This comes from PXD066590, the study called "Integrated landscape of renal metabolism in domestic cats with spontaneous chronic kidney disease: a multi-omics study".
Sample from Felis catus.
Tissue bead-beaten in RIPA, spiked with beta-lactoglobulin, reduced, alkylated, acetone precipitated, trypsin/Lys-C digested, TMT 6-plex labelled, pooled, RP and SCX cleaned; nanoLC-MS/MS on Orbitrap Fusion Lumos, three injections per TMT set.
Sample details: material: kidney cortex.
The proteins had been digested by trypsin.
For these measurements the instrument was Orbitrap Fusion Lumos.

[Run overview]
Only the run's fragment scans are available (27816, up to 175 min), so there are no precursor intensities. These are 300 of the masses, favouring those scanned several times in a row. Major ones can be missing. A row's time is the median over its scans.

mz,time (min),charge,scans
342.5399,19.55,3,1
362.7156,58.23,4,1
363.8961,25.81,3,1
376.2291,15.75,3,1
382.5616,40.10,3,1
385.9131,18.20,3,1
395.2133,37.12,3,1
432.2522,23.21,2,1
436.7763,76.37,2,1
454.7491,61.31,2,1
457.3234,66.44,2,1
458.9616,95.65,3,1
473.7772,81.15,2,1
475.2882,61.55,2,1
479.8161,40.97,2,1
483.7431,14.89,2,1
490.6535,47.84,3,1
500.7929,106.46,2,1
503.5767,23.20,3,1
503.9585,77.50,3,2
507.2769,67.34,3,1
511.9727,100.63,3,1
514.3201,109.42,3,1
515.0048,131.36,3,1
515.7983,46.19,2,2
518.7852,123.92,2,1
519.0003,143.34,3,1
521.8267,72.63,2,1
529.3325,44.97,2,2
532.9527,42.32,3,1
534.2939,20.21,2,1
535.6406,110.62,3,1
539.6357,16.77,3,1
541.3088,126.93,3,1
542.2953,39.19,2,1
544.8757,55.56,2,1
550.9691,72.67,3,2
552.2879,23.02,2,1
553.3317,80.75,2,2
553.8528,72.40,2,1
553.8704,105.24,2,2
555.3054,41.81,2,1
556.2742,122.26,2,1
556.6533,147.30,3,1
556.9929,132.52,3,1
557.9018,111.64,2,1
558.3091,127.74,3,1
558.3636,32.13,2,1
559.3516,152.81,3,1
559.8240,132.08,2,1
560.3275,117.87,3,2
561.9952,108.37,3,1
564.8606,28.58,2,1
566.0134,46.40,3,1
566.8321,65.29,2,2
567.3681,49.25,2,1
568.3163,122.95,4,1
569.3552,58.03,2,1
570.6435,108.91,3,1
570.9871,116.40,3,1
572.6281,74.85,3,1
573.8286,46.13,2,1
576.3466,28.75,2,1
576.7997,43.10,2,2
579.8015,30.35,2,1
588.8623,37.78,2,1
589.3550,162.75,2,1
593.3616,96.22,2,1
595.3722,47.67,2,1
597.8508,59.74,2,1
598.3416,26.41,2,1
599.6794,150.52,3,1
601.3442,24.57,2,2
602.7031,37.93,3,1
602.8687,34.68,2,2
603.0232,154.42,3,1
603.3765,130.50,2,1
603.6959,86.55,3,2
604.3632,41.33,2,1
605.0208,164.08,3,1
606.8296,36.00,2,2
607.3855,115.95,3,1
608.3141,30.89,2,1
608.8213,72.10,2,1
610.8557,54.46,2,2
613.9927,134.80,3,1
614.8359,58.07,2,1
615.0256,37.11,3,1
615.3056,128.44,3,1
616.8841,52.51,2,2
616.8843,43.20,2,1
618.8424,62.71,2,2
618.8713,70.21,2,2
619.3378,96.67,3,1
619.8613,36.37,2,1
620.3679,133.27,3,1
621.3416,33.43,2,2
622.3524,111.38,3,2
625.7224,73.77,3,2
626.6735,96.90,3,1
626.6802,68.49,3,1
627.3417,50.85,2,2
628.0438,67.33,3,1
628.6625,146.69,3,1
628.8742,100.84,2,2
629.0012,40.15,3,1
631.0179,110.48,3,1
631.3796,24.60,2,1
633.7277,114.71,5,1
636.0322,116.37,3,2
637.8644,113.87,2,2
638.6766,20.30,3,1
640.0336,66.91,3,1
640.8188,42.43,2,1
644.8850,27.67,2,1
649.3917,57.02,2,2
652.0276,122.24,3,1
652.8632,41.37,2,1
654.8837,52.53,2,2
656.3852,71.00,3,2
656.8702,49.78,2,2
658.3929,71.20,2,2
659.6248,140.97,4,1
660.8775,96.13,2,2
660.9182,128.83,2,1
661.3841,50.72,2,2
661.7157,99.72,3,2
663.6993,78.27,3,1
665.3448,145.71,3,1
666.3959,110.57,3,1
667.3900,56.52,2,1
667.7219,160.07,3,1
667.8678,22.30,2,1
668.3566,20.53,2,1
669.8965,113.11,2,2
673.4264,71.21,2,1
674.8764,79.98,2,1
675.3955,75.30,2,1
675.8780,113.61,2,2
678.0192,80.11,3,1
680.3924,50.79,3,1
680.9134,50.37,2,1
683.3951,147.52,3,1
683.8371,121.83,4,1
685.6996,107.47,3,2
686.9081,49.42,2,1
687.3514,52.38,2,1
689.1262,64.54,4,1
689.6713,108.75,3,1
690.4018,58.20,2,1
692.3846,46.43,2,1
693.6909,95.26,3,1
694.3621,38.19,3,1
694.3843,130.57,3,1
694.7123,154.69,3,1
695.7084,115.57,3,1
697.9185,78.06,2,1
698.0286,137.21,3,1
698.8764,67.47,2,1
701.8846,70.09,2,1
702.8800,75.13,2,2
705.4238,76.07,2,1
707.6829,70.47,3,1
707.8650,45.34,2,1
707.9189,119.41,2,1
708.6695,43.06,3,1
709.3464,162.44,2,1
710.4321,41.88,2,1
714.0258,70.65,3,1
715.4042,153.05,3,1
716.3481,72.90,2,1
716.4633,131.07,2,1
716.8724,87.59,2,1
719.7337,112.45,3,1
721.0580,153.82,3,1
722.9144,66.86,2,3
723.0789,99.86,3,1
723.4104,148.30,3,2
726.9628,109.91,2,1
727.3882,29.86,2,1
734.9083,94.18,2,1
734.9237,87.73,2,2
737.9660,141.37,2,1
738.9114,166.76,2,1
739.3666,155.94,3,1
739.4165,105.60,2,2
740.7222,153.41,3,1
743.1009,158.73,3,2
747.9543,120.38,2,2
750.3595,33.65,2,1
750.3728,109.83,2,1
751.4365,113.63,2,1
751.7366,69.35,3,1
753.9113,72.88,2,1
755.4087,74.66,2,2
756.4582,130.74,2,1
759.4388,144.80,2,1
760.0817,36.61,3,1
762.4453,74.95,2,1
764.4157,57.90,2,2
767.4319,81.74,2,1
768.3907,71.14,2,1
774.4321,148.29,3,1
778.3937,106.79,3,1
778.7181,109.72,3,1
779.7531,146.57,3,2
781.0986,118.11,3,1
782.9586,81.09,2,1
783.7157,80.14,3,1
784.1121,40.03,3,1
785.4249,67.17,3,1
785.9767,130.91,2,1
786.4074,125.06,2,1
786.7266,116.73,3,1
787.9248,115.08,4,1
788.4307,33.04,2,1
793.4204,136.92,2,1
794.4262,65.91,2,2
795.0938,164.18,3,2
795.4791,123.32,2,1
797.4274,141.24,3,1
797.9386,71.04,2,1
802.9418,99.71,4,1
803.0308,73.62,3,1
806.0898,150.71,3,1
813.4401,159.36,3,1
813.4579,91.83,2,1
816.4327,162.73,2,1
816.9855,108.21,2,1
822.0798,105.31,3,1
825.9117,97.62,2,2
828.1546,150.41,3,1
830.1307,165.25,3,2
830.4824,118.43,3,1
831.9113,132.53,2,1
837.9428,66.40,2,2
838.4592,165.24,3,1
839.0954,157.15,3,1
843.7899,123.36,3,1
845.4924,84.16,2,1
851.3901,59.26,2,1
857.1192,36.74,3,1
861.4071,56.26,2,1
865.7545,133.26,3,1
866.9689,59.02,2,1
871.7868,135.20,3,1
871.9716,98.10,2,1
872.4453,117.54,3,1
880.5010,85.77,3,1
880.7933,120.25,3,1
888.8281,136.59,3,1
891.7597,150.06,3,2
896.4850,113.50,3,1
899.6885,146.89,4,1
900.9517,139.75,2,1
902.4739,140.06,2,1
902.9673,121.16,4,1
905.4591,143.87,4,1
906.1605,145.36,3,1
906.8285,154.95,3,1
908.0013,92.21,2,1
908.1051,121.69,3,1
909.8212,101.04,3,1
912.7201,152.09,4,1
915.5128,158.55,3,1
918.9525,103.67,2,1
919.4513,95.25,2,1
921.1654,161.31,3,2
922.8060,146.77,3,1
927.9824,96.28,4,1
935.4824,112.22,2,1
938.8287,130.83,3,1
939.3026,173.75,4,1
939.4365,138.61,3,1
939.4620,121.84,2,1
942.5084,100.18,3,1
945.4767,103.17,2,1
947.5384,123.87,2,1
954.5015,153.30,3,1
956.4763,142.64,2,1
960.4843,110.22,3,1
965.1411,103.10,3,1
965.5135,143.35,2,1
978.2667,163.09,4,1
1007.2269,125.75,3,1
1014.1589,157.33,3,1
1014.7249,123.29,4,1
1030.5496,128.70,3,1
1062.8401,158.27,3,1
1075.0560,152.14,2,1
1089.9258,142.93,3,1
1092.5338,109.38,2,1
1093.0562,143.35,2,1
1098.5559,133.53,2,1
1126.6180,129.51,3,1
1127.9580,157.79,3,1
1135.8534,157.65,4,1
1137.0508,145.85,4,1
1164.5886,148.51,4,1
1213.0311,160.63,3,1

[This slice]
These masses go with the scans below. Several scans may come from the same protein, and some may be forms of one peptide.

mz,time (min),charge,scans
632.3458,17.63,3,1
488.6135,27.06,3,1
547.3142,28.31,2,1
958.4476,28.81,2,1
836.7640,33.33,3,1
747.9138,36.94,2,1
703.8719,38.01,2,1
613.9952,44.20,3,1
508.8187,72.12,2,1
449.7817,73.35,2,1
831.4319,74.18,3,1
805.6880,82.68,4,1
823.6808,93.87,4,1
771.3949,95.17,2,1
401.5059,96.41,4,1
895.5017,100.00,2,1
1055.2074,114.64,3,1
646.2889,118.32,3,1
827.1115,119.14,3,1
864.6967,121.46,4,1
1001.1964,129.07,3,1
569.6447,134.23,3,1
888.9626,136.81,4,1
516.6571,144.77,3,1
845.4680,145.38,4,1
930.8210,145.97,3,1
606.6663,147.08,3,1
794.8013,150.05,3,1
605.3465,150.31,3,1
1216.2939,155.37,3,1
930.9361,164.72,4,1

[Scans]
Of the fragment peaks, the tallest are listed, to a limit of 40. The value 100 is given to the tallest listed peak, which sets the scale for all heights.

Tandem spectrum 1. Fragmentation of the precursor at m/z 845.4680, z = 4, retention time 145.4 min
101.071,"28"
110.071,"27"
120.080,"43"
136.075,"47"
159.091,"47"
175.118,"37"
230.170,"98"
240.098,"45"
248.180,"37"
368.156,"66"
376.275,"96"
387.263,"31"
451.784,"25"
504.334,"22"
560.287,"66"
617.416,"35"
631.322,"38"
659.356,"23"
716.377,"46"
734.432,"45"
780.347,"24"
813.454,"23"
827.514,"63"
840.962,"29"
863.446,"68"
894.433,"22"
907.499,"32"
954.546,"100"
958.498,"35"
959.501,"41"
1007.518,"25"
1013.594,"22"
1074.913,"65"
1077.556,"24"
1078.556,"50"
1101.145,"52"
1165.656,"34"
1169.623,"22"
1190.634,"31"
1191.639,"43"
Peak assignments: 101.071 (immonium Q) | 120.080 (immonium F) | 159.091 (immonium W) | 175.118 (y1) | 230.170 (cleaved tag) | 387.263 (y4^2+) | 451.784 (y5^2+) | 560.287 (b3) | 659.356 (b4) | 716.377 (b5) | 734.432 (y15^3+) | 840.962 (prec-H2O^4+) | 863.446 (b6) | 907.499 (y19^3+) | 1013.594 (y6-H2O) | 1101.145 (y15^2+)
Candidates, best first:
1) (tmt)-SQDVGFWEGEVVK(tmt)ELSVEEQIK(tmt)R, high

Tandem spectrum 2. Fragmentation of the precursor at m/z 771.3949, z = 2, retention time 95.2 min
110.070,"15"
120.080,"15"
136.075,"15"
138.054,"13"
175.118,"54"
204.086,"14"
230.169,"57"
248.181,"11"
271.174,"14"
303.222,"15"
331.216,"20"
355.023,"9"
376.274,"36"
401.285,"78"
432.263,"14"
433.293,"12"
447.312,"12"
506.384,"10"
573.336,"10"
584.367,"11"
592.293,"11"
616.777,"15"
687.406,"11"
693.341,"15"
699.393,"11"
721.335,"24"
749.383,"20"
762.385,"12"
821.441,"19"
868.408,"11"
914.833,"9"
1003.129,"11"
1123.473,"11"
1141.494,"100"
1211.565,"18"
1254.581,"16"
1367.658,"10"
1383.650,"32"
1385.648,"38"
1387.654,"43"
Peak assignments: 120.080 (immonium F) | 175.118 (y1) | 230.169 (cleaved tag) | 271.174 (y2-NH3) | 303.222 (a1) | 331.216 (b1) | 401.285 (y3) | 432.263 (b2) | 573.336 (y5) | 592.293 (b3) | 693.341 (a4) | 721.335 (b4) | 762.385 (prec-H2O^2+) | 821.441 (y7) | 868.408 (b5) | 1141.494 (b8) | 1211.565 (y10) | 1254.581 (b9) | 1367.658 (b10)
Candidates, best first:
1) (tmt)-TTC(cam)EFTGDILR, very high

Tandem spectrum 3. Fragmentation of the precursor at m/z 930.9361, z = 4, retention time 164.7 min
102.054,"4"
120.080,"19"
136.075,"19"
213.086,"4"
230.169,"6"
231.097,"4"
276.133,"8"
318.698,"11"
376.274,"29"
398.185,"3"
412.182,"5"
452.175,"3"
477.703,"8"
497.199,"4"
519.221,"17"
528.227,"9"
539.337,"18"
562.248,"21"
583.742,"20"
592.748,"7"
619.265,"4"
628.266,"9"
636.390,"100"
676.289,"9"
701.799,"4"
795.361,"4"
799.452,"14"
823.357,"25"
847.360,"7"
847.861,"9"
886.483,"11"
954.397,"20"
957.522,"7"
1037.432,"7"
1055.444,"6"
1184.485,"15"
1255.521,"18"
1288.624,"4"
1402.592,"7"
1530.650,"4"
Peak assignments: 102.054 (immonium E) | 120.080 (immonium F) | 136.075 (immonium Y) | 213.086 (internal TE-H2O) | 230.169 (cleaved tag) | 231.097 (internal TE) | 276.133 (internal FQ) | 318.698 (y3^2+) | 376.274 (y1) | 539.337 (y2) | 562.248 (b3) | 619.265 (b4) | 636.390 (y3) | 676.289 (b5) | 795.361 (a6) | 799.452 (y4) | 823.357 (b6) | 886.483 (y5) | 954.397 (b7) | 957.522 (y6) | 1037.432 (b8-H2O) | 1055.444 (b8) | 1184.485 (b9) | 1255.521 (b10) | 1288.624 (y9) | 1402.592 (b11) | 1530.650 (b12)
Candidates, best first:
1) (tmt)-GC(cam)N(deam)GGFMTEAFQYIIDNNGIDSEASYPYK(tmt), very high

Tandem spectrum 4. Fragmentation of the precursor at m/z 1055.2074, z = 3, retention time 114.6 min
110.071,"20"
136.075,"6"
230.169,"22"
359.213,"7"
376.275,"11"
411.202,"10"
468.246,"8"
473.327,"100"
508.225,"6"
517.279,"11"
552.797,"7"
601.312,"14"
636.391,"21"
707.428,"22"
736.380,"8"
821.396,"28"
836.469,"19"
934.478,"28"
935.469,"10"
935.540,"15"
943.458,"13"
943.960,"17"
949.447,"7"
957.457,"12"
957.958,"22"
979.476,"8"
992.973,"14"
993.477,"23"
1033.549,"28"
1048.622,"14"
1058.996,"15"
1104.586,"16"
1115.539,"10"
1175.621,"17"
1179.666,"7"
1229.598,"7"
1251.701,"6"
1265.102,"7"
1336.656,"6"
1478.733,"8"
Peak assignments: 110.071 (immonium H) | 136.075 (immonium Y) | 230.169 (cleaved tag) | 359.213 (b1) | 376.275 (y1) | 473.327 (y2) | 601.312 (b4) | 636.391 (y3) | 707.428 (y4) | 821.396 (b6) | 836.469 (y5) | 934.478 (b7) | 935.540 (y6) | 957.457 (b18^2+) | 957.958 (b18^2+ M+1) | 992.973 (b19^2+) | 993.477 (b19^2+ M+1) | 1033.549 (b8) | 1048.622 (y7) | 1104.586 (b9) | 1175.621 (b10) | 1179.666 (y8)
Candidates, best first:
1) (tmt)-EGGQYGLVAAC(cam)AAGGQGHAMIVEAYPK(tmt), very high

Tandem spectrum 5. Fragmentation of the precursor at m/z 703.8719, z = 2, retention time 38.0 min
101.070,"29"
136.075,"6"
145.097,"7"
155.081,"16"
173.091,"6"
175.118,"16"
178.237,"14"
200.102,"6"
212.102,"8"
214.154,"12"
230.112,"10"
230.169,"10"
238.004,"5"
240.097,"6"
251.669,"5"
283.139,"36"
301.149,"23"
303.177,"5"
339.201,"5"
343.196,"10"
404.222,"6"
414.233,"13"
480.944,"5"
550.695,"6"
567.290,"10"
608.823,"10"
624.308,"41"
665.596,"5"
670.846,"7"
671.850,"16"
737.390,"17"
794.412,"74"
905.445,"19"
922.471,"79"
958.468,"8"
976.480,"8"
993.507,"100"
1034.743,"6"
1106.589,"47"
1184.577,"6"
Peak assignments: 101.070 (immonium Q) | 136.075 (immonium Y) | 145.097 (a2) | 155.081 (b2-H2O) | 173.091 (b2) | 175.118 (y1) | 200.102 (internal AQ) | 212.102 (internal TQ-H2O) | 230.112 (internal TQ) | 283.139 (b3-H2O) | 301.149 (b3) | 303.177 (y3) | 343.196 (internal TQL) | 404.222 (y4) | 414.233 (b4) | 567.290 (y5) | 608.823 (y12-H2O^2+) | 624.308 (y6) | 737.390 (y7) | 794.412 (y8) | 905.445 (y9-NH3) | 922.471 (y9) | 976.480 (y10-NH3) | 993.507 (y10) | 1106.589 (y11)
Candidates, best first:
1) ATQLAQGLGYTGAR, very high

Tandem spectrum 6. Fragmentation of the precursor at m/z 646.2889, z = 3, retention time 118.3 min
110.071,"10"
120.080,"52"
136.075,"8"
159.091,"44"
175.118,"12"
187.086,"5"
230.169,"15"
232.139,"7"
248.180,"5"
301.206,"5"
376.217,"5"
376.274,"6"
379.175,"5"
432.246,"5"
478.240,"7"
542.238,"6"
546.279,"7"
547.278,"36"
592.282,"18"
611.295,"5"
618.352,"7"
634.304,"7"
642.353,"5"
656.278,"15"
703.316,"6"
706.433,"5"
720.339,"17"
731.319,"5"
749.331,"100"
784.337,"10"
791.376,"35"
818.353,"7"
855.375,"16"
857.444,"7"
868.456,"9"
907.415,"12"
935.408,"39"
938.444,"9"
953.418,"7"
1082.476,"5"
Peak assignments: 120.080 (immonium F) | 136.075 (immonium Y) | 159.091 (immonium W) | 175.118 (y1) | 230.169 (cleaved tag) | 232.139 (y2) | 301.206 (b1) | 379.175 (y3) | 432.246 (b2) | 478.240 (y4-CH4SO) | 542.238 (y4) | 547.278 (b3) | 592.282 (y5-CH4SO) | 634.304 (b4) | 656.278 (y5) | 720.339 (y6-CH4SO) | 731.319 (b5-H2O) | 749.331 (b5) | 784.337 (y6) | 791.376 (y7-CH4SO) | 855.375 (y7) | 907.415 (a6) | 935.408 (b6) | 938.444 (y8-CH4SO) | 1082.476 (b7)
Candidates, best first:
1) (tmt)-AMDSDWFAQNYM(ox)GR, very high

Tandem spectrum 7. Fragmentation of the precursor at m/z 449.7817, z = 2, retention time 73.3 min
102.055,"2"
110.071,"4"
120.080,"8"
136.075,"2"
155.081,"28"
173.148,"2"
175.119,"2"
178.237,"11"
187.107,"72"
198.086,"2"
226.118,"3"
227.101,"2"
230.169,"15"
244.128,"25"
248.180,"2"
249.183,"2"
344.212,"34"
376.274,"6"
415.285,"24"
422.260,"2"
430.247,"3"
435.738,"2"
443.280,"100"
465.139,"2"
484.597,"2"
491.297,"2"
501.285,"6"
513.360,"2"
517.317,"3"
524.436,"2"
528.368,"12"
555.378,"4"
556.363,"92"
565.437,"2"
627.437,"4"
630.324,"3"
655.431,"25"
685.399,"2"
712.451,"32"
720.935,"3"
Peak assignments: 155.081 (internal GP) | 187.107 (y2) | 226.118 (y3-H2O) | 230.169 (cleaved tag) | 244.128 (y3) | 344.212 (b1) | 415.285 (a2) | 443.280 (b2) | 528.368 (a3) | 556.363 (b3) | 627.437 (a4) | 655.431 (b4) | 712.451 (b5)
Candidates, best first:
1) (tmt)-NVIVGPA, high

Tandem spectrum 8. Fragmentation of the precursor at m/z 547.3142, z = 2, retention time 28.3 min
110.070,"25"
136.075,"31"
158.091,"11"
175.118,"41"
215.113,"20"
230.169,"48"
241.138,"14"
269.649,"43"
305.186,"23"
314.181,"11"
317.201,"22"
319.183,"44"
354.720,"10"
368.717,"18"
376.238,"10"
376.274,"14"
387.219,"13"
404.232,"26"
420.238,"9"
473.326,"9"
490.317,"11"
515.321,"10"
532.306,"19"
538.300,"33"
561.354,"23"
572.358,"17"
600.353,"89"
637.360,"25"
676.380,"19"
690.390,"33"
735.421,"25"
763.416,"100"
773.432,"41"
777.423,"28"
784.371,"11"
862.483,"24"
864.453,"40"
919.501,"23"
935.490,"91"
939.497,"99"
Peak assignments: 136.075 (immonium Y) | 158.091 (y1-NH3) | 175.118 (y1) | 215.113 (y2-NH3) | 230.169 (cleaved tag) | 314.181 (y3-NH3) | 317.201 (b1) | 376.238 (a2) | 404.232 (b2) | 572.358 (a4) | 600.353 (b4) | 690.390 (y6) | 735.421 (a5) | 763.416 (b5) | 777.423 (y7) | 862.483 (b6) | 919.501 (b7)
Candidates, best first:
1) (tmt)-SSPVYVGR, very high
Another precursor seems to contribute: (tmt)-NHGVVMPDANK(tmt) [z=3] - 376.274 (y1) | 490.317 (y2) | 561.354 (y3) | 637.360 (b4) | 676.380 (y4) | 773.432 (y5)

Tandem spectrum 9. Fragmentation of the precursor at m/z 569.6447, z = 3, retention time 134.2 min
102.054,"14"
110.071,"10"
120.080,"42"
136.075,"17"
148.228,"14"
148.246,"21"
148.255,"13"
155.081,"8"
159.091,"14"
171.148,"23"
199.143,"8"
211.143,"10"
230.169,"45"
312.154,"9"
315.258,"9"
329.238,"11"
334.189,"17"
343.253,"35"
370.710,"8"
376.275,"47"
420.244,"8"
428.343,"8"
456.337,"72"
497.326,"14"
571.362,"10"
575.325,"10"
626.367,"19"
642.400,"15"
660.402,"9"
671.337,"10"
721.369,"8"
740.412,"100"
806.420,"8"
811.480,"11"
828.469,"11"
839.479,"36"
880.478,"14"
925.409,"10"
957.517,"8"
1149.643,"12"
Peak assignments: 102.054 (immonium E) | 159.091 (immonium W) | 230.169 (cleaved tag) | 315.258 (a1) | 343.253 (b1) | 376.275 (y1) | 428.343 (a2) | 456.337 (b2) | 571.362 (b3) | 642.400 (b4) | 957.517 (b6)
Candidates, best first:
1) (tmt)-ILDAWEMNEK(tmt), very high

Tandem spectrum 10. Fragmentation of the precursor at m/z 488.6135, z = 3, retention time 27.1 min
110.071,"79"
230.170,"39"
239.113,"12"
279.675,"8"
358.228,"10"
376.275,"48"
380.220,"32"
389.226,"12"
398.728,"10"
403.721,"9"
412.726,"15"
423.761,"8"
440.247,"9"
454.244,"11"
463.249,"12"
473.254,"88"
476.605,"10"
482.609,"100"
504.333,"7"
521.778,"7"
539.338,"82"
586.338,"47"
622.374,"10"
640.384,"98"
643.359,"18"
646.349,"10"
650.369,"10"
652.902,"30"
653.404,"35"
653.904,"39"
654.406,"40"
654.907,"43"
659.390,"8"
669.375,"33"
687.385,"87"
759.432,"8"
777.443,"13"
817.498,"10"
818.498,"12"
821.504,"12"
Peak assignments: 110.071 (immonium H) | 230.170 (cleaved tag) | 239.113 (internal TH) | 358.228 (b1) | 376.275 (y1) | 380.220 (y4-H2O^2+) | 389.226 (y4^2+) | 403.721 (b5-H2O^2+) | 412.726 (b5^2+) | 454.244 (b6-H2O^2+) | 463.249 (b6^2+) | 473.254 (b2) | 482.609 (prec-H2O^3+) | 539.338 (y2) | 586.338 (b3) | 622.374 (y3-H2O) | 640.384 (y3) | 659.390 (a4) | 669.375 (b4-H2O) | 687.385 (b4) | 759.432 (y4-H2O) | 777.443 (y4)
Candidates, best first:
1) (tmt)-QDITHTYK(tmt), very high

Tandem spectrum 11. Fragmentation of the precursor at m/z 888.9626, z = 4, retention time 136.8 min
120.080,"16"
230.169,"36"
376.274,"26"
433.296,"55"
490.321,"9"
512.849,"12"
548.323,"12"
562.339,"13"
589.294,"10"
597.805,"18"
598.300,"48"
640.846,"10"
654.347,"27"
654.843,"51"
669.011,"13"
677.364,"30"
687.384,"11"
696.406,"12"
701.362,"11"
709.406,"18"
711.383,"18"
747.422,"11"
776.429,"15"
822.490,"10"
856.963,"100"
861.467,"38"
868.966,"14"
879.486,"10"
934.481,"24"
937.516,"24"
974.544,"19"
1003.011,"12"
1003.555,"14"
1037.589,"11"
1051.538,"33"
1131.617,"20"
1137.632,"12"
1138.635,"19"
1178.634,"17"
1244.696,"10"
Peak assignments: 120.080 (immonium F) | 230.169 (cleaved tag) | 376.274 (y1) | 433.296 (y2) | 490.321 (b2) | 669.011 (y13^3+) | 696.406 (y8^2+) | 701.362 (y14^3+) | 747.422 (b4) | 861.467 (b5) | 868.966 (y11^2+) | 934.481 (y12^2+) | 974.544 (b6) | 1003.011 (y13^2+) | 1051.538 (y14^2+) | 1178.634 (b8)
Candidates, best first:
1) (tmt)-FIQENIFGIC(cam)PHMTEDNK(tmt)DLMQGK(tmt), very high

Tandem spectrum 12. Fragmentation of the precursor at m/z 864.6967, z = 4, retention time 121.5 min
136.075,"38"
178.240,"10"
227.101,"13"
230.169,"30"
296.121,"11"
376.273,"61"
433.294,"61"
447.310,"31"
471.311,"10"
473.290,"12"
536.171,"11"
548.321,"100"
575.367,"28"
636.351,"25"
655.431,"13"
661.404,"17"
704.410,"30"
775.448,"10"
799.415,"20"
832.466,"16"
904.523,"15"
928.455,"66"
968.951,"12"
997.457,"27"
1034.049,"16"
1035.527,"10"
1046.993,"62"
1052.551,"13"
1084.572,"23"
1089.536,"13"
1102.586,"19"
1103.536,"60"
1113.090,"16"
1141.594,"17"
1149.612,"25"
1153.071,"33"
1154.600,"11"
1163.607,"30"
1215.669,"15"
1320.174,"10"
Peak assignments: 136.075 (immonium Y) | 227.101 (internal EP) | 230.169 (cleaved tag) | 376.273 (y1) | 433.294 (y2) | 473.290 (b3) | 548.321 (y3) | 636.351 (b4) | 661.404 (y4) | 775.448 (y5) | 799.415 (b5) | 832.466 (y6) | 928.455 (b6) | 968.951 (b15^2+) | 997.457 (b16^2+) | 1035.527 (y8-NH3) | 1046.993 (b17^2+) | 1052.551 (y8) | 1103.536 (b18^2+) | 1153.071 (b19^2+) | 1320.174 (y23-H2O^2+)
Candidates, best first:
1) (tmt)-SGVYYEPAC(cam)TQTVNHGVLVVGYGNLN(deam)GK(tmt), very high

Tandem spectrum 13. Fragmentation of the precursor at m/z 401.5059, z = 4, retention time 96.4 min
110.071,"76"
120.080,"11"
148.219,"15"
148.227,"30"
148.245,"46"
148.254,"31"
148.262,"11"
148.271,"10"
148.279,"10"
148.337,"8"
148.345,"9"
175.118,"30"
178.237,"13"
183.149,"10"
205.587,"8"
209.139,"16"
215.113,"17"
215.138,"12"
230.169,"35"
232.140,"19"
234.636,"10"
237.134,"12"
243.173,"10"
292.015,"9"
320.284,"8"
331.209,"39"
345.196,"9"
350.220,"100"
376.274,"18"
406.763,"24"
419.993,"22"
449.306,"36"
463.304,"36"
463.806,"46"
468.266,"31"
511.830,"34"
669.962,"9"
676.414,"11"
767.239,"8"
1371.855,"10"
Peak assignments: 110.071 (immonium H) | 175.118 (y1) | 209.139 (internal HV-CO) | 215.113 (y2-NH3) | 230.169 (cleaved tag) | 232.140 (y2) | 234.636 (y4^2+) | 237.134 (internal HV) | 243.173 (b2^2+) | 331.209 (y3) | 350.220 (b4^2+) | 406.763 (b5^2+) | 463.304 (b6^2+) | 468.266 (y4) | 511.830 (b7^2+) | 1371.855 (b10)
Candidates, best first:
1) (tmt)-VRVDLLPLHVGR, very high

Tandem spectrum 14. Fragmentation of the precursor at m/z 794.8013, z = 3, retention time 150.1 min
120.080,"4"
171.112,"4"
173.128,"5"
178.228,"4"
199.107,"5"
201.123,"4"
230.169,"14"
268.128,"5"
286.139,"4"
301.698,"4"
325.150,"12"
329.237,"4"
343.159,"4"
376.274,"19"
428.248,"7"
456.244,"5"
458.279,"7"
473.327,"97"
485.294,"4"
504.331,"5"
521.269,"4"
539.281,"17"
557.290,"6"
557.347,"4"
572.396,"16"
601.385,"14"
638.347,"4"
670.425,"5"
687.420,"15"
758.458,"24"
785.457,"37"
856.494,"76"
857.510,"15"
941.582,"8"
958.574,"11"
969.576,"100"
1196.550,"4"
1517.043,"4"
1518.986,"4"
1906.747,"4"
Peak assignments: 171.112 (internal GL) | 173.128 (internal TV-CO) | 199.107 (internal PT) | 201.123 (internal TV) | 230.169 (cleaved tag) | 268.128 (internal PTS-H2O) | 286.139 (internal PTS) | 329.237 (b1) | 343.159 (internal PTSG) | 376.274 (y1) | 456.244 (internal PTSGL) | 458.279 (b2) | 473.327 (y2) | 557.290 (internal PTSGLT) | 557.347 (b3) | 572.396 (y3) | 670.425 (b4) | 687.420 (y4) | 758.458 (y5) | 785.457 (b5) | 856.494 (b6) | 941.582 (a7) | 958.574 (y7) | 969.576 (b7)
Candidates, best first:
1) (tmt)-VEVLDAIPTSGLTVADVPK(tmt), very high

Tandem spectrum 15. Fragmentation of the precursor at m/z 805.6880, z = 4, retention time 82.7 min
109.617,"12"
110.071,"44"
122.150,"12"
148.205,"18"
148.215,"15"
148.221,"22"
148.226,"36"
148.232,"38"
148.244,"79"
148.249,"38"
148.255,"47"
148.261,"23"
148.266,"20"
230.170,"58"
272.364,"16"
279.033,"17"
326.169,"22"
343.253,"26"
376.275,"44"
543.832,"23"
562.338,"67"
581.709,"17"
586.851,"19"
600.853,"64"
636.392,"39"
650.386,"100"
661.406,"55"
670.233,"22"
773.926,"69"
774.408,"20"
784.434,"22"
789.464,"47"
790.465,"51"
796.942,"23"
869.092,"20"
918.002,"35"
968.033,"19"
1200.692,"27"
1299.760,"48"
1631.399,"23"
Peak assignments: 110.071 (immonium H) | 230.170 (cleaved tag) | 326.169 (internal PEV) | 343.253 (b1) | 376.275 (y1) | 543.832 (b5^2+) | 562.338 (y3) | 600.853 (b6^2+) | 650.386 (b7^2+) | 661.406 (y4) | 789.464 (y5) | 918.002 (b12^2+) | 1200.692 (b6) | 1299.760 (b7)
Candidates, best first:
1) (tmt)-LEQK(tmt)ENVPPDPEVC(cam)ISHQVGEK(tmt), high

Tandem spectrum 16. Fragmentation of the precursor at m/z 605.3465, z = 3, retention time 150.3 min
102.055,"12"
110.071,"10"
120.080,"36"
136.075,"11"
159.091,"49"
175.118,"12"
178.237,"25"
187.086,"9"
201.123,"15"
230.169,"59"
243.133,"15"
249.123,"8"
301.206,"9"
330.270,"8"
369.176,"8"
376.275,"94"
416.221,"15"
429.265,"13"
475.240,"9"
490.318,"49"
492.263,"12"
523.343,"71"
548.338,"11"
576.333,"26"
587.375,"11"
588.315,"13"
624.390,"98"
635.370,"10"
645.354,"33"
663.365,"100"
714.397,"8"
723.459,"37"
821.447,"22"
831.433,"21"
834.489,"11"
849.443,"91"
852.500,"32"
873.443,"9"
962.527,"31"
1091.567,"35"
Peak assignments: 102.055 (immonium E) | 120.080 (immonium F) | 159.091 (immonium W) | 201.123 (internal VT) | 230.169 (cleaved tag) | 243.133 (internal IE) | 249.123 (internal TF) | 301.206 (b1) | 376.275 (y1) | 429.265 (b2) | 523.343 (y2) | 548.338 (a3) | 576.333 (b3) | 624.390 (y3) | 635.370 (a4) | 645.354 (b4-H2O) | 663.365 (b4) | 723.459 (y4) | 821.447 (a5) | 831.433 (b5-H2O) | 834.489 (y5-H2O) | 849.443 (b5) | 852.500 (y5) | 962.527 (b6) | 1091.567 (b7)
Candidates, best first:
1) (tmt)-AQFSWIEVTFK(tmt), very high

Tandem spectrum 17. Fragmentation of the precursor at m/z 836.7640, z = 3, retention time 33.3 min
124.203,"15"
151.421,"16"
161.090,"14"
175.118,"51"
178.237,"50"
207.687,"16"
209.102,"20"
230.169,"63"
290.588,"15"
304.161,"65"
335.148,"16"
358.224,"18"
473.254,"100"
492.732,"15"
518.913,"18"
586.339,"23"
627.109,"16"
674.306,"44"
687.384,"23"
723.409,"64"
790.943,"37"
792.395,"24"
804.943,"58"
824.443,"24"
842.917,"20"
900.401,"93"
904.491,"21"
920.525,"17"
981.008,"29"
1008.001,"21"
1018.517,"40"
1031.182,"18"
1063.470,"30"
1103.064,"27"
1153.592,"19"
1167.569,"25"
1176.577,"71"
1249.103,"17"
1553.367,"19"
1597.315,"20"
Compared with scan 10, this peptide measures about 1044.45 Da heavier. Shared peaks include scan 10's b1, b2, b3 and b4.
Peak assignments: 175.118 (y1) | 230.169 (cleaved tag) | 304.161 (y2) | 358.224 (b1) | 473.254 (b2) | 586.339 (b3) | 674.306 (y6) | 687.384 (b4) | 723.409 (b8^2+) | 792.395 (y11^2+) | 804.943 (b9^2+) | 824.443 (b5) | 842.917 (y12^2+) | 900.401 (y8) | 981.008 (b13-H2O^2+) | 1018.517 (y15^2+) | 1063.470 (y9) | 1103.064 (b15^2+) | 1167.569 (b16^2+)
Candidates, best first:
1) (tmt)-QDITHTYK(tmt)YPEGSPEER, very high

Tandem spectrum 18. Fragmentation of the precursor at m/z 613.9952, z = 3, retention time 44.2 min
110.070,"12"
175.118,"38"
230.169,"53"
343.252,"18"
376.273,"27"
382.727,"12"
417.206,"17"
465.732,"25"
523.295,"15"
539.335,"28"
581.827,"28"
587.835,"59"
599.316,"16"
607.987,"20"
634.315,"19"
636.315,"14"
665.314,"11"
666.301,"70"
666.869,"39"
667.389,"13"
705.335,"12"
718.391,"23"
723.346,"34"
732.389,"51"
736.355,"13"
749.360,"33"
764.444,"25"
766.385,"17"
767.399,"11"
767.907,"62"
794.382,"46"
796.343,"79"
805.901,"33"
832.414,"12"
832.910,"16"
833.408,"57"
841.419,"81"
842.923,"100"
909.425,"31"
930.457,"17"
Peak assignments: 175.118 (y1) | 230.169 (cleaved tag) | 343.252 (b1) | 587.835 (b6^2+) | 607.987 (prec-H2O^3+) | 634.315 (y9^2+) | 666.301 (y6) | 666.869 (b8^2+) | 732.389 (b9^2+) | 749.360 (y11^2+) | 767.907 (b10^2+)
Candidates, best first:
1) (tmt)-LTEK(tmt)EDTGMAMR, very high

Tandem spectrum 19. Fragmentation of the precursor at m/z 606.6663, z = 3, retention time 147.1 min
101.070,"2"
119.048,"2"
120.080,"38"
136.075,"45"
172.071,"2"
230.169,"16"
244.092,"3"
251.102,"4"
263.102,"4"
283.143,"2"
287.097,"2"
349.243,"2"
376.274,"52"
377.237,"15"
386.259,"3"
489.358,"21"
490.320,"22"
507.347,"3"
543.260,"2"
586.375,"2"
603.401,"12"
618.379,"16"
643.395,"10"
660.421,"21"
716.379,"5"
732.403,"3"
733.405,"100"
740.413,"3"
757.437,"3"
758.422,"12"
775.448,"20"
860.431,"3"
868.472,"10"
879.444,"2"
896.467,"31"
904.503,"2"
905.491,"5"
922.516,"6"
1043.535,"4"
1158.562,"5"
Peak assignments: 101.070 (immonium Q) | 120.080 (immonium F) | 136.075 (immonium Y) | 172.071 (internal GN) | 230.169 (cleaved tag) | 244.092 (internal QD) | 263.102 (internal FD) | 287.097 (internal DGN) | 349.243 (a1) | 376.274 (y1) | 377.237 (b1) | 489.358 (y2) | 490.320 (b2) | 586.375 (y3-NH3) | 603.401 (y3) | 618.379 (b3) | 643.395 (y4-NH3) | 660.421 (y4) | 716.379 (b4-NH3) | 733.405 (b4) | 757.437 (y5-H2O) | 758.422 (y5-NH3) | 775.448 (y5) | 868.472 (a5) | 879.444 (b5-NH3) | 896.467 (b5) | 904.503 (y6-H2O) | 905.491 (y6-NH3) | 922.516 (y6) | 1043.535 (b6) | 1158.562 (b7)
Candidates, best first:
1) (tmt)-FLQDYFDGNLK(tmt), very high

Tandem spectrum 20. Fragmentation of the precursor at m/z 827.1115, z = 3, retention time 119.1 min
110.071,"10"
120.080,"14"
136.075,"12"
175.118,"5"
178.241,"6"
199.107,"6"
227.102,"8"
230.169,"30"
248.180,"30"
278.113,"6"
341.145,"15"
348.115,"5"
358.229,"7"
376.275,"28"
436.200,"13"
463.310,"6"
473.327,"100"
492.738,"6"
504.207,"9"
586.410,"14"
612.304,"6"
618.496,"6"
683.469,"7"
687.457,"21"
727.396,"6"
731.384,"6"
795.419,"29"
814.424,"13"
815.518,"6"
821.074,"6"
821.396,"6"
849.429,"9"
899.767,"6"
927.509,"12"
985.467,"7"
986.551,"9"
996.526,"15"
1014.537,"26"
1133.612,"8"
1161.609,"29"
Peak assignments: 120.080 (immonium F) | 136.075 (immonium Y) | 199.107 (internal PE-CO) | 227.102 (internal PE) | 230.169 (cleaved tag) | 278.113 (internal NY) | 341.145 (internal PEN) | 358.229 (b1) | 376.275 (y1) | 473.327 (y2) | 504.207 (internal PENY) | 586.410 (y3) | 687.457 (y4) | 727.396 (b5) | 814.424 (b6) | 815.518 (y5) | 927.509 (b7) | 986.551 (a8) | 996.526 (b8-H2O) | 1014.537 (b8) | 1133.612 (a9) | 1161.609 (b9)
Candidates, best first:
1) (tmt)-QGPSQSLSFPENYQTLPK(tmt), very high

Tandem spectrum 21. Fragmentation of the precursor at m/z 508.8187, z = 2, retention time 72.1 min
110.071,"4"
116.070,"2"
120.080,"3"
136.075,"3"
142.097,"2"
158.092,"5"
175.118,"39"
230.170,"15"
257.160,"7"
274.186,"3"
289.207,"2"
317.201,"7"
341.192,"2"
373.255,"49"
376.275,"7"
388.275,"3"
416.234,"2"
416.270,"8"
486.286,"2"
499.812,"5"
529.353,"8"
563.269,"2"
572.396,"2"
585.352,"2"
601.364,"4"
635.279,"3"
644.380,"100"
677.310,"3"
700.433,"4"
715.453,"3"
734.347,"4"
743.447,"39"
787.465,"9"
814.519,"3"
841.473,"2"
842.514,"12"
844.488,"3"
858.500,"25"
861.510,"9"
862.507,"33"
Peak assignments: 158.092 (y1-NH3) | 175.118 (y1) | 230.170 (cleaved tag) | 289.207 (a1) | 317.201 (b1) | 388.275 (a2) | 416.270 (b2) | 499.812 (prec-H2O^2+) | 529.353 (b3) | 601.364 (y5) | 700.433 (y6) | 814.519 (a6) | 842.514 (b6)
Candidates, best first:
1) (tmt)-SVLEAIR, moderate

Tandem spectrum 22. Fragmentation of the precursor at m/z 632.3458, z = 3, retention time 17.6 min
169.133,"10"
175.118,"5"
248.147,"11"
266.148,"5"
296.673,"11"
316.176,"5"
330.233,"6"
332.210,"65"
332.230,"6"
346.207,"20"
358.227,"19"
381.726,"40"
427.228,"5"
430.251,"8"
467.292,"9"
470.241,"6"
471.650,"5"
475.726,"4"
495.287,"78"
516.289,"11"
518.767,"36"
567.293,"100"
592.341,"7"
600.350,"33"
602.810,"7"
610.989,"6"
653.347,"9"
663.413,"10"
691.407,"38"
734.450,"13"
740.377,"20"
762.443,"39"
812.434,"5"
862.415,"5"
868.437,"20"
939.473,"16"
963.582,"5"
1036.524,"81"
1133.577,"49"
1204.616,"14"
Peak assignments: 175.118 (y1) | 248.147 (b2^2+) | 266.148 (internal APP) | 296.673 (b3^2+) | 330.233 (a1) | 346.207 (b4^2+) | 358.227 (b1) | 381.726 (b5^2+) | 430.251 (b6^2+) | 467.292 (a2) | 470.241 (y8^2+) | 495.287 (b2) | 516.289 (y4) | 518.767 (y9^2+) | 567.293 (y10^2+) | 592.341 (b3) | 602.810 (y11^2+) | 653.347 (y5) | 663.413 (a4) | 691.407 (b4) | 734.450 (a5) | 740.377 (y6) | 762.443 (b5) | 868.437 (y7) | 939.473 (y8) | 1036.524 (y9) | 1133.577 (y10) | 1204.616 (y11)
Candidates, best first:
1) (tmt)-QHPVAPPAQSHNQVR, very high

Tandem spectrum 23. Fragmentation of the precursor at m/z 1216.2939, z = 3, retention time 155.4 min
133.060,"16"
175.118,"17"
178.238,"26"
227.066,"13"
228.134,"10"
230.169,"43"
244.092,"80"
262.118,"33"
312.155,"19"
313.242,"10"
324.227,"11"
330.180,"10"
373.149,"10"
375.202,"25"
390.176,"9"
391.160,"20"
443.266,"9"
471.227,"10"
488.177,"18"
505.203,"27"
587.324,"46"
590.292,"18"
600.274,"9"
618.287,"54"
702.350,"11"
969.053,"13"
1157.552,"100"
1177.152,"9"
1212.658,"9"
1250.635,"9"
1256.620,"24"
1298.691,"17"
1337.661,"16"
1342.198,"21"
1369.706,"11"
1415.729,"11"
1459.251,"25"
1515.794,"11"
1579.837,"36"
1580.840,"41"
Peak assignments: 175.118 (y1) | 227.066 (b2-NH3) | 228.134 (internal NL) | 230.169 (cleaved tag) | 244.092 (b2) | 262.118 (internal FN) | 324.227 (internal PLL) | 373.149 (b3-H2O) | 375.202 (internal FNL) | 390.176 (internal QFN) | 391.160 (b3) | 471.227 (y4-NH3) | 488.177 (b4-NH3) | 505.203 (b4) | 587.324 (y5) | 590.292 (a5) | 600.274 (b5-H2O) | 618.287 (b5) | 702.350 (y6) | 969.053 (y16^2+) | 1157.552 (y11) | 1256.620 (y12) | 1369.706 (y13) | 1579.837 (y15) | 1580.840 (y15 M+1)
Candidates, best first:
1) DQFNLISFSGDATQWK(tmt)PLLVPASAEDVNQAR, high

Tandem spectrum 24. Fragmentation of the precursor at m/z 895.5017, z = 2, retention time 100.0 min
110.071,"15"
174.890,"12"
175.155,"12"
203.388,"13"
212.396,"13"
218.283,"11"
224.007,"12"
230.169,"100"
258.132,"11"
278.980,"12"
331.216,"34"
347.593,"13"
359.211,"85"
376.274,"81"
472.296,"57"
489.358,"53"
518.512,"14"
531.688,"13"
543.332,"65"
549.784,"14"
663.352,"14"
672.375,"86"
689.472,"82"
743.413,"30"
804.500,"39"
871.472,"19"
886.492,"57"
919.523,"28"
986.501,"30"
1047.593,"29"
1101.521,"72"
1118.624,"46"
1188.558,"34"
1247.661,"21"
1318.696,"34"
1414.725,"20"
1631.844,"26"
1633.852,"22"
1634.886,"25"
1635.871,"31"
Peak assignments: 230.169 (cleaved tag) | 331.216 (a1) | 359.211 (b1) | 376.274 (y1) | 472.296 (b2) | 489.358 (y2) | 543.332 (b3) | 672.375 (b4) | 689.472 (y4) | 743.413 (b5) | 804.500 (y5) | 871.472 (b6) | 886.492 (prec-H2O^2+) | 919.523 (y6) | 986.501 (b7) | 1047.593 (y7) | 1101.521 (b8) | 1118.624 (y8) | 1188.558 (b9) | 1247.661 (y9) | 1318.696 (y10) | 1414.725 (b11)
Candidates, best first:
1) (tmt)-ELAEAQDDSILK(tmt), very high

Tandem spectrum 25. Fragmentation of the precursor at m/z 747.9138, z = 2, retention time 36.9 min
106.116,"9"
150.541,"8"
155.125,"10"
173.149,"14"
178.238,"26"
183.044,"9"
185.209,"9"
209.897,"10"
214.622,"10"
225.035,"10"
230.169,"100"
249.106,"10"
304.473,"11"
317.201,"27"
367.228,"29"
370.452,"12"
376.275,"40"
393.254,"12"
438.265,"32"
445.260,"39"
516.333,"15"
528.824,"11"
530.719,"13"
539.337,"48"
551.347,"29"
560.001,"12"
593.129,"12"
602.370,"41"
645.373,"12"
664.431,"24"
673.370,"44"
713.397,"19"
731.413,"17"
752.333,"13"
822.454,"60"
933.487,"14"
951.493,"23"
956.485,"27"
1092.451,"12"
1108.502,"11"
Peak assignments: 230.169 (cleaved tag) | 317.201 (b1) | 376.275 (y1) | 445.260 (b2) | 516.333 (a3) | 539.337 (y2) | 645.373 (a4) | 673.370 (b4) | 822.454 (y5) | 933.487 (y6-H2O) | 951.493 (y6) | 956.485 (b7)
Candidates, best first:
1) (tmt)-SQVEPADYK(tmt), very high

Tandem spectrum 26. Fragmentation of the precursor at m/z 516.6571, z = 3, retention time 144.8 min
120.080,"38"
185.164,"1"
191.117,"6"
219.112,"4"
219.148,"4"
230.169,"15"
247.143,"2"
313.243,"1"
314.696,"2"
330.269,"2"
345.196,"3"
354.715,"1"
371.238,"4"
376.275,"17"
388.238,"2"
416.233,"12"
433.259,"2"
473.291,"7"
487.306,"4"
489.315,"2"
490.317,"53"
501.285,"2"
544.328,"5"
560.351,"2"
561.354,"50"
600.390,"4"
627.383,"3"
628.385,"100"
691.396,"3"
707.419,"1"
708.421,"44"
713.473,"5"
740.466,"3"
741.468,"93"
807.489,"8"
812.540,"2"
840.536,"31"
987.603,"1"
Peak assignments: 120.080 (immonium F) | 191.117 (internal FA-CO) | 219.112 (internal FA) | 219.148 (internal VF-CO) | 230.169 (cleaved tag) | 247.143 (internal VF) | 345.196 (b1) | 354.715 (y4^2+) | 376.275 (y1) | 388.238 (a2) | 416.233 (b2) | 473.291 (y2-NH3) | 487.306 (a3) | 490.317 (y2) | 544.328 (y3-NH3) | 561.354 (y3) | 600.390 (a4) | 628.385 (b4) | 691.396 (y4-NH3) | 708.421 (y4) | 713.473 (a5) | 741.468 (b5) | 807.489 (y5) | 812.540 (a6) | 840.536 (b6) | 987.603 (b7)
Candidates, best first:
1) (tmt)-DAVLLVFANK(tmt), very high

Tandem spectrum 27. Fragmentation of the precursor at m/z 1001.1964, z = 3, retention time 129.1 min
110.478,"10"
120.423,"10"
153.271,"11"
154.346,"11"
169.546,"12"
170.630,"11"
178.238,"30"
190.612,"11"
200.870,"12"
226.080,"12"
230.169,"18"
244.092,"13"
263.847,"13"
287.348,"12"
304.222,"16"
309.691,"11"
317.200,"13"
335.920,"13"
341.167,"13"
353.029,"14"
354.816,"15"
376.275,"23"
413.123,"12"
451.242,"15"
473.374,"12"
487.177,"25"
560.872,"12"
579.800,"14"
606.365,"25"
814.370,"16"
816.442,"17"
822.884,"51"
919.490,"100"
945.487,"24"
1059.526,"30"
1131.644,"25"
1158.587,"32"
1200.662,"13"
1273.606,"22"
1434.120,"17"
Peak assignments: 226.080 (internal EN-H2O) | 230.169 (cleaved tag) | 244.092 (internal EN) | 317.200 (b1) | 376.275 (y1) | 451.242 (y6-H2O^2+) | 487.177 (internal DQNE) | 606.365 (y3) | 816.442 (b6) | 919.490 (y6) | 945.487 (b7) | 1059.526 (b8) | 1131.644 (y8) | 1158.587 (b9) | 1273.606 (b10)
Candidates, best first:
1) (tmt)-SLGSNQENVDQNEIIVIPTDTEK(tmt), high

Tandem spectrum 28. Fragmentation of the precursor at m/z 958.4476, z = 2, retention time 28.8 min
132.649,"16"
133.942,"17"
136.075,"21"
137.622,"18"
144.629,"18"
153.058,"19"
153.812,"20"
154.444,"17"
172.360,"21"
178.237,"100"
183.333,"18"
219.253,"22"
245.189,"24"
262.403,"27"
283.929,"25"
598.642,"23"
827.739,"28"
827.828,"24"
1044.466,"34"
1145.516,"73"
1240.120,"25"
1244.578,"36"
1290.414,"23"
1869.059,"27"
Peak assignments: nothing assigned
Candidates, best first: unidentified

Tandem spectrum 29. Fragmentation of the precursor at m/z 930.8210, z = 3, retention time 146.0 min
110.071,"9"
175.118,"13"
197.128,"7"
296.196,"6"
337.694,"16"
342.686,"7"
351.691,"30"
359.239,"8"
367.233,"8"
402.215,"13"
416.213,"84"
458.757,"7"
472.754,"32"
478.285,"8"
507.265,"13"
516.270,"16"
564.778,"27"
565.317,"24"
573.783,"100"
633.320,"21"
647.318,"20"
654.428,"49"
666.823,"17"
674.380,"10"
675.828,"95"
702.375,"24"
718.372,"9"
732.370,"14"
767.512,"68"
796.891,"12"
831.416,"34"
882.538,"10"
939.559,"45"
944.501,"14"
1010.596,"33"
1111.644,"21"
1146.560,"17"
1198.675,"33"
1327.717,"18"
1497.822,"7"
Peak assignments: 110.071 (immonium H) | 175.118 (y1) | 197.128 (internal PV) | 296.196 (internal PVV) | 342.686 (b4-H2O^2+) | 351.691 (b4^2+) | 359.239 (y3) | 367.233 (internal PVVA) | 416.213 (b5^2+) | 472.754 (b6^2+) | 478.285 (b2) | 507.265 (b7-H2O^2+) | 516.270 (b7^2+) | 564.778 (b8-H2O^2+) | 565.317 (b3) | 573.783 (b8^2+) | 647.318 (b9^2+) | 654.428 (y6) | 666.823 (b10-H2O^2+) | 674.380 (a4) | 675.828 (b10^2+) | 702.375 (b4) | 732.370 (b11^2+) | 767.512 (y7) | 796.891 (b12^2+) | 831.416 (b5) | 882.538 (y8) | 939.559 (y9) | 944.501 (b6) | 1010.596 (y10) | 1111.644 (y11) | 1146.560 (b8) | 1198.675 (y12) | 1327.717 (y13) | 1497.822 (y15)
Candidates, best first:
1) (tmt)-TFSHELSDFGLESTAGDIPVVAIR, very high

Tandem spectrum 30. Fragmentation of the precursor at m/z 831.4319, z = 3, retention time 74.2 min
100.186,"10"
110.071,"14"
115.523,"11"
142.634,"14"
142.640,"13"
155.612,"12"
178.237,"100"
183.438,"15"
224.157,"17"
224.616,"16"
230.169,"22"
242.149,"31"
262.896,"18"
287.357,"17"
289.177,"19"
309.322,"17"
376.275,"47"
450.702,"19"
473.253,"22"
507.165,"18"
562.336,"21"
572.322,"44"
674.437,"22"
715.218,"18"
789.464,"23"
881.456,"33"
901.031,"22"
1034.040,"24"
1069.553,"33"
Relative to scan 15, the neutral mass is about 727.45 Da lighter. Shared peaks include scan 15's y1, y3 and y5. Moved by the same mass: scan 15's b6 to 473.253 (b2 here), b7 to 572.322 (b3 here).
Peak assignments: 110.071 (immonium H) | 230.169 (cleaved tag) | 376.275 (y1) | 473.253 (b2) | 562.336 (y3) | 572.322 (b3) | 789.464 (y5) | 881.456 (b6)
Candidates, best first:
1) (tmt)-ENVPPDPEVC(cam)ISHQVGEK(tmt), high

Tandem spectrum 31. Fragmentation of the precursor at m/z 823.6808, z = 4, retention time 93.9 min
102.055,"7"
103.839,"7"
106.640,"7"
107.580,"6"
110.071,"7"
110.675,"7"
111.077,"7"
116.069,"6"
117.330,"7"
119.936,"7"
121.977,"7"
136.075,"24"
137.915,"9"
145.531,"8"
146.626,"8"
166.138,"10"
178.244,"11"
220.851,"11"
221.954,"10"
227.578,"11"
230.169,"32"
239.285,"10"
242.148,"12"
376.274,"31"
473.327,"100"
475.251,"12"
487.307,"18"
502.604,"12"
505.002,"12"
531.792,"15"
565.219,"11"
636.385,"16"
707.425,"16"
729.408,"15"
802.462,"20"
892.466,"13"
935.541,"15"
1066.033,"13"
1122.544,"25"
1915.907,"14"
Against scan 4, this peptide measures about 128.09 Da heavier. The peaks in common include scan 4's y1, y2, y3, y4 and y6. Shifted by that mass: scan 4's b1 to 487.307 (b2 here), b4 to 729.408 (b5 here).
Peak assignments: 102.055 (immonium E) | 110.071 (immonium H) | 136.075 (immonium Y) | 230.169 (cleaved tag) | 242.148 (internal VAA) | 376.274 (y1) | 473.327 (y2) | 475.251 (b7^2+) | 487.307 (b2) | 531.792 (b8^2+) | 636.385 (y3) | 707.425 (y4) | 729.408 (b5) | 892.466 (b6) | 935.541 (y6) | 1066.033 (y19^2+) | 1122.544 (b21^2+)
Candidates, best first:
1) K(tmt)EGGQYGLVAAC(cam)AAGGQGHAMIVEAYPK(tmt), high
2) (tmt)-KEGGQYGLVAAC(cam)AAGGQGHAMIVEAYPK(tmt), very low
These differ only in where the modification sits.

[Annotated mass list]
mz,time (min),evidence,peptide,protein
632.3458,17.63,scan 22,(tmt)-QHPVAPPAQSHNQVR,ZYX
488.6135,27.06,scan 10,(tmt)-QDITHTYK(tmt),TGM2
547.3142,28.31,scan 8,(tmt)-SSPVYVGR,TGM2
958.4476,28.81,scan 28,unlabelled,-
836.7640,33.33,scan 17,(tmt)-QDITHTYK(tmt)YPEGSPEER,TGM2
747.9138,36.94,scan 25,(tmt)-SQVEPADYK(tmt),PITPNB
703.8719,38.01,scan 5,ATQLAQGLGYTGAR,TSTD1
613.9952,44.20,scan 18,(tmt)-LTEK(tmt)EDTGMAMR,TGM2
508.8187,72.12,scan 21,(tmt)-SVLEAIR (uncertain),"PPP6R3, if the peptide is right"
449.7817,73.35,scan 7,(tmt)-NVIVGPA,TGM2
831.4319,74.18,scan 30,(tmt)-ENVPPDPEVC(cam)ISHQVGEK(tmt),LIMA1
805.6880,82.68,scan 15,(tmt)-LEQK(tmt)ENVPPDPEVC(cam)ISHQVGEK(tmt),LIMA1
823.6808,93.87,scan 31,K(tmt)EGGQYGLVAAC(cam)AAGGQGHAMIVEAYPK(tmt) (site uncertain),HADHB
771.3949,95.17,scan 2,(tmt)-TTC(cam)EFTGDILR,ATP6V1B1
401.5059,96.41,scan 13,(tmt)-VRVDLLPLHVGR,TGM2
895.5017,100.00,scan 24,(tmt)-ELAEAQDDSILK(tmt),"ATP synthase F(0) complex subunit e, mitochondrial (A0ABI7VV31)"
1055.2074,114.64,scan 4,(tmt)-EGGQYGLVAAC(cam)AAGGQGHAMIVEAYPK(tmt),HADHB
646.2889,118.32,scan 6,(tmt)-AMDSDWFAQNYM(ox)GR,HADHB
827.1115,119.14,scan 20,(tmt)-QGPSQSLSFPENYQTLPK(tmt),PLEKHA5
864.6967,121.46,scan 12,(tmt)-SGVYYEPAC(cam)TQTVNHGVLVVGYGNLN(deam)GK(tmt),CTSS
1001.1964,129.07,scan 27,(tmt)-SLGSNQENVDQNEIIVIPTDTEK(tmt),COBLL1
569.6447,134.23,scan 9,(tmt)-ILDAWEMNEK(tmt),PPP6R3
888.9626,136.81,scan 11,(tmt)-FIQENIFGIC(cam)PHMTEDNK(tmt)DLMQGK(tmt),PDIA3
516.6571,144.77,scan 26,(tmt)-DAVLLVFANK(tmt),ARF3
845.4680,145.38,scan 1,(tmt)-SQDVGFWEGEVVK(tmt)ELSVEEQIK(tmt)R,LIMA1
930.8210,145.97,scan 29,(tmt)-TFSHELSDFGLESTAGDIPVVAIR,PDIA3
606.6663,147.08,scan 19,(tmt)-FLQDYFDGNLK(tmt),PDIA3
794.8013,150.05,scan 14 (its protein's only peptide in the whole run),(tmt)-VEVLDAIPTSGLTVADVPK(tmt),AGPAT2 (rests on one peptide)
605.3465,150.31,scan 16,(tmt)-AQFSWIEVTFK(tmt),ITIH4
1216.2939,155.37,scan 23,DQFNLISFSGDATQWK(tmt)PLLVPASAEDVNQAR,ITIH4
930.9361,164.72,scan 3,(tmt)-GC(cam)N(deam)GGFMTEAFQYIIDNNGIDSEASYPYK(tmt),CTSS

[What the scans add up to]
- Scans 1, 15 and 30: 3 peptides of LIM zinc-binding domain-containing protein (LIMA1, A0ABI8ABU0). These scans cover residues 323-344 and 746-768 of its 780 residues.
- Scans 3 and 12: 2 peptides of Cathepsin S (CTSS, A0ABI7ZW52). These scans cover residues 129-157 and 214-241 of its 281 residues.
- Scans 4, 6 and 31: 3 peptides of Trifunctional enzyme subunit beta, mitochondrial (HADHB, A0ABI7XL76). These scans cover residues 427-440 and 482-509 of its 509 residues.
- Scans 7, 8, 10, 13, 17 and 18: 6 peptides of Protein-glutamine gamma-glutamyltransferase 2 (TGM2, A0ABI7XZM1). These scans cover residues 318-325, 540-556, 568-579, 753-764 and 784-790 of its 790 residues.
- Scans 11, 19 and 29: 3 peptides of Protein disulfide-isomerase (PDIA3, A0ABI8ACP4). These scans cover residues 235-258, 306-329 and 352-362 of its 505 residues.
- Scans 16 and 23: 2 peptides of Inter-alpha-trypsin inhibitor heavy chain 4 (ITIH4, A0ABI7XZM6). These scans cover residues 362-392 and 836-846 of its 988 residues.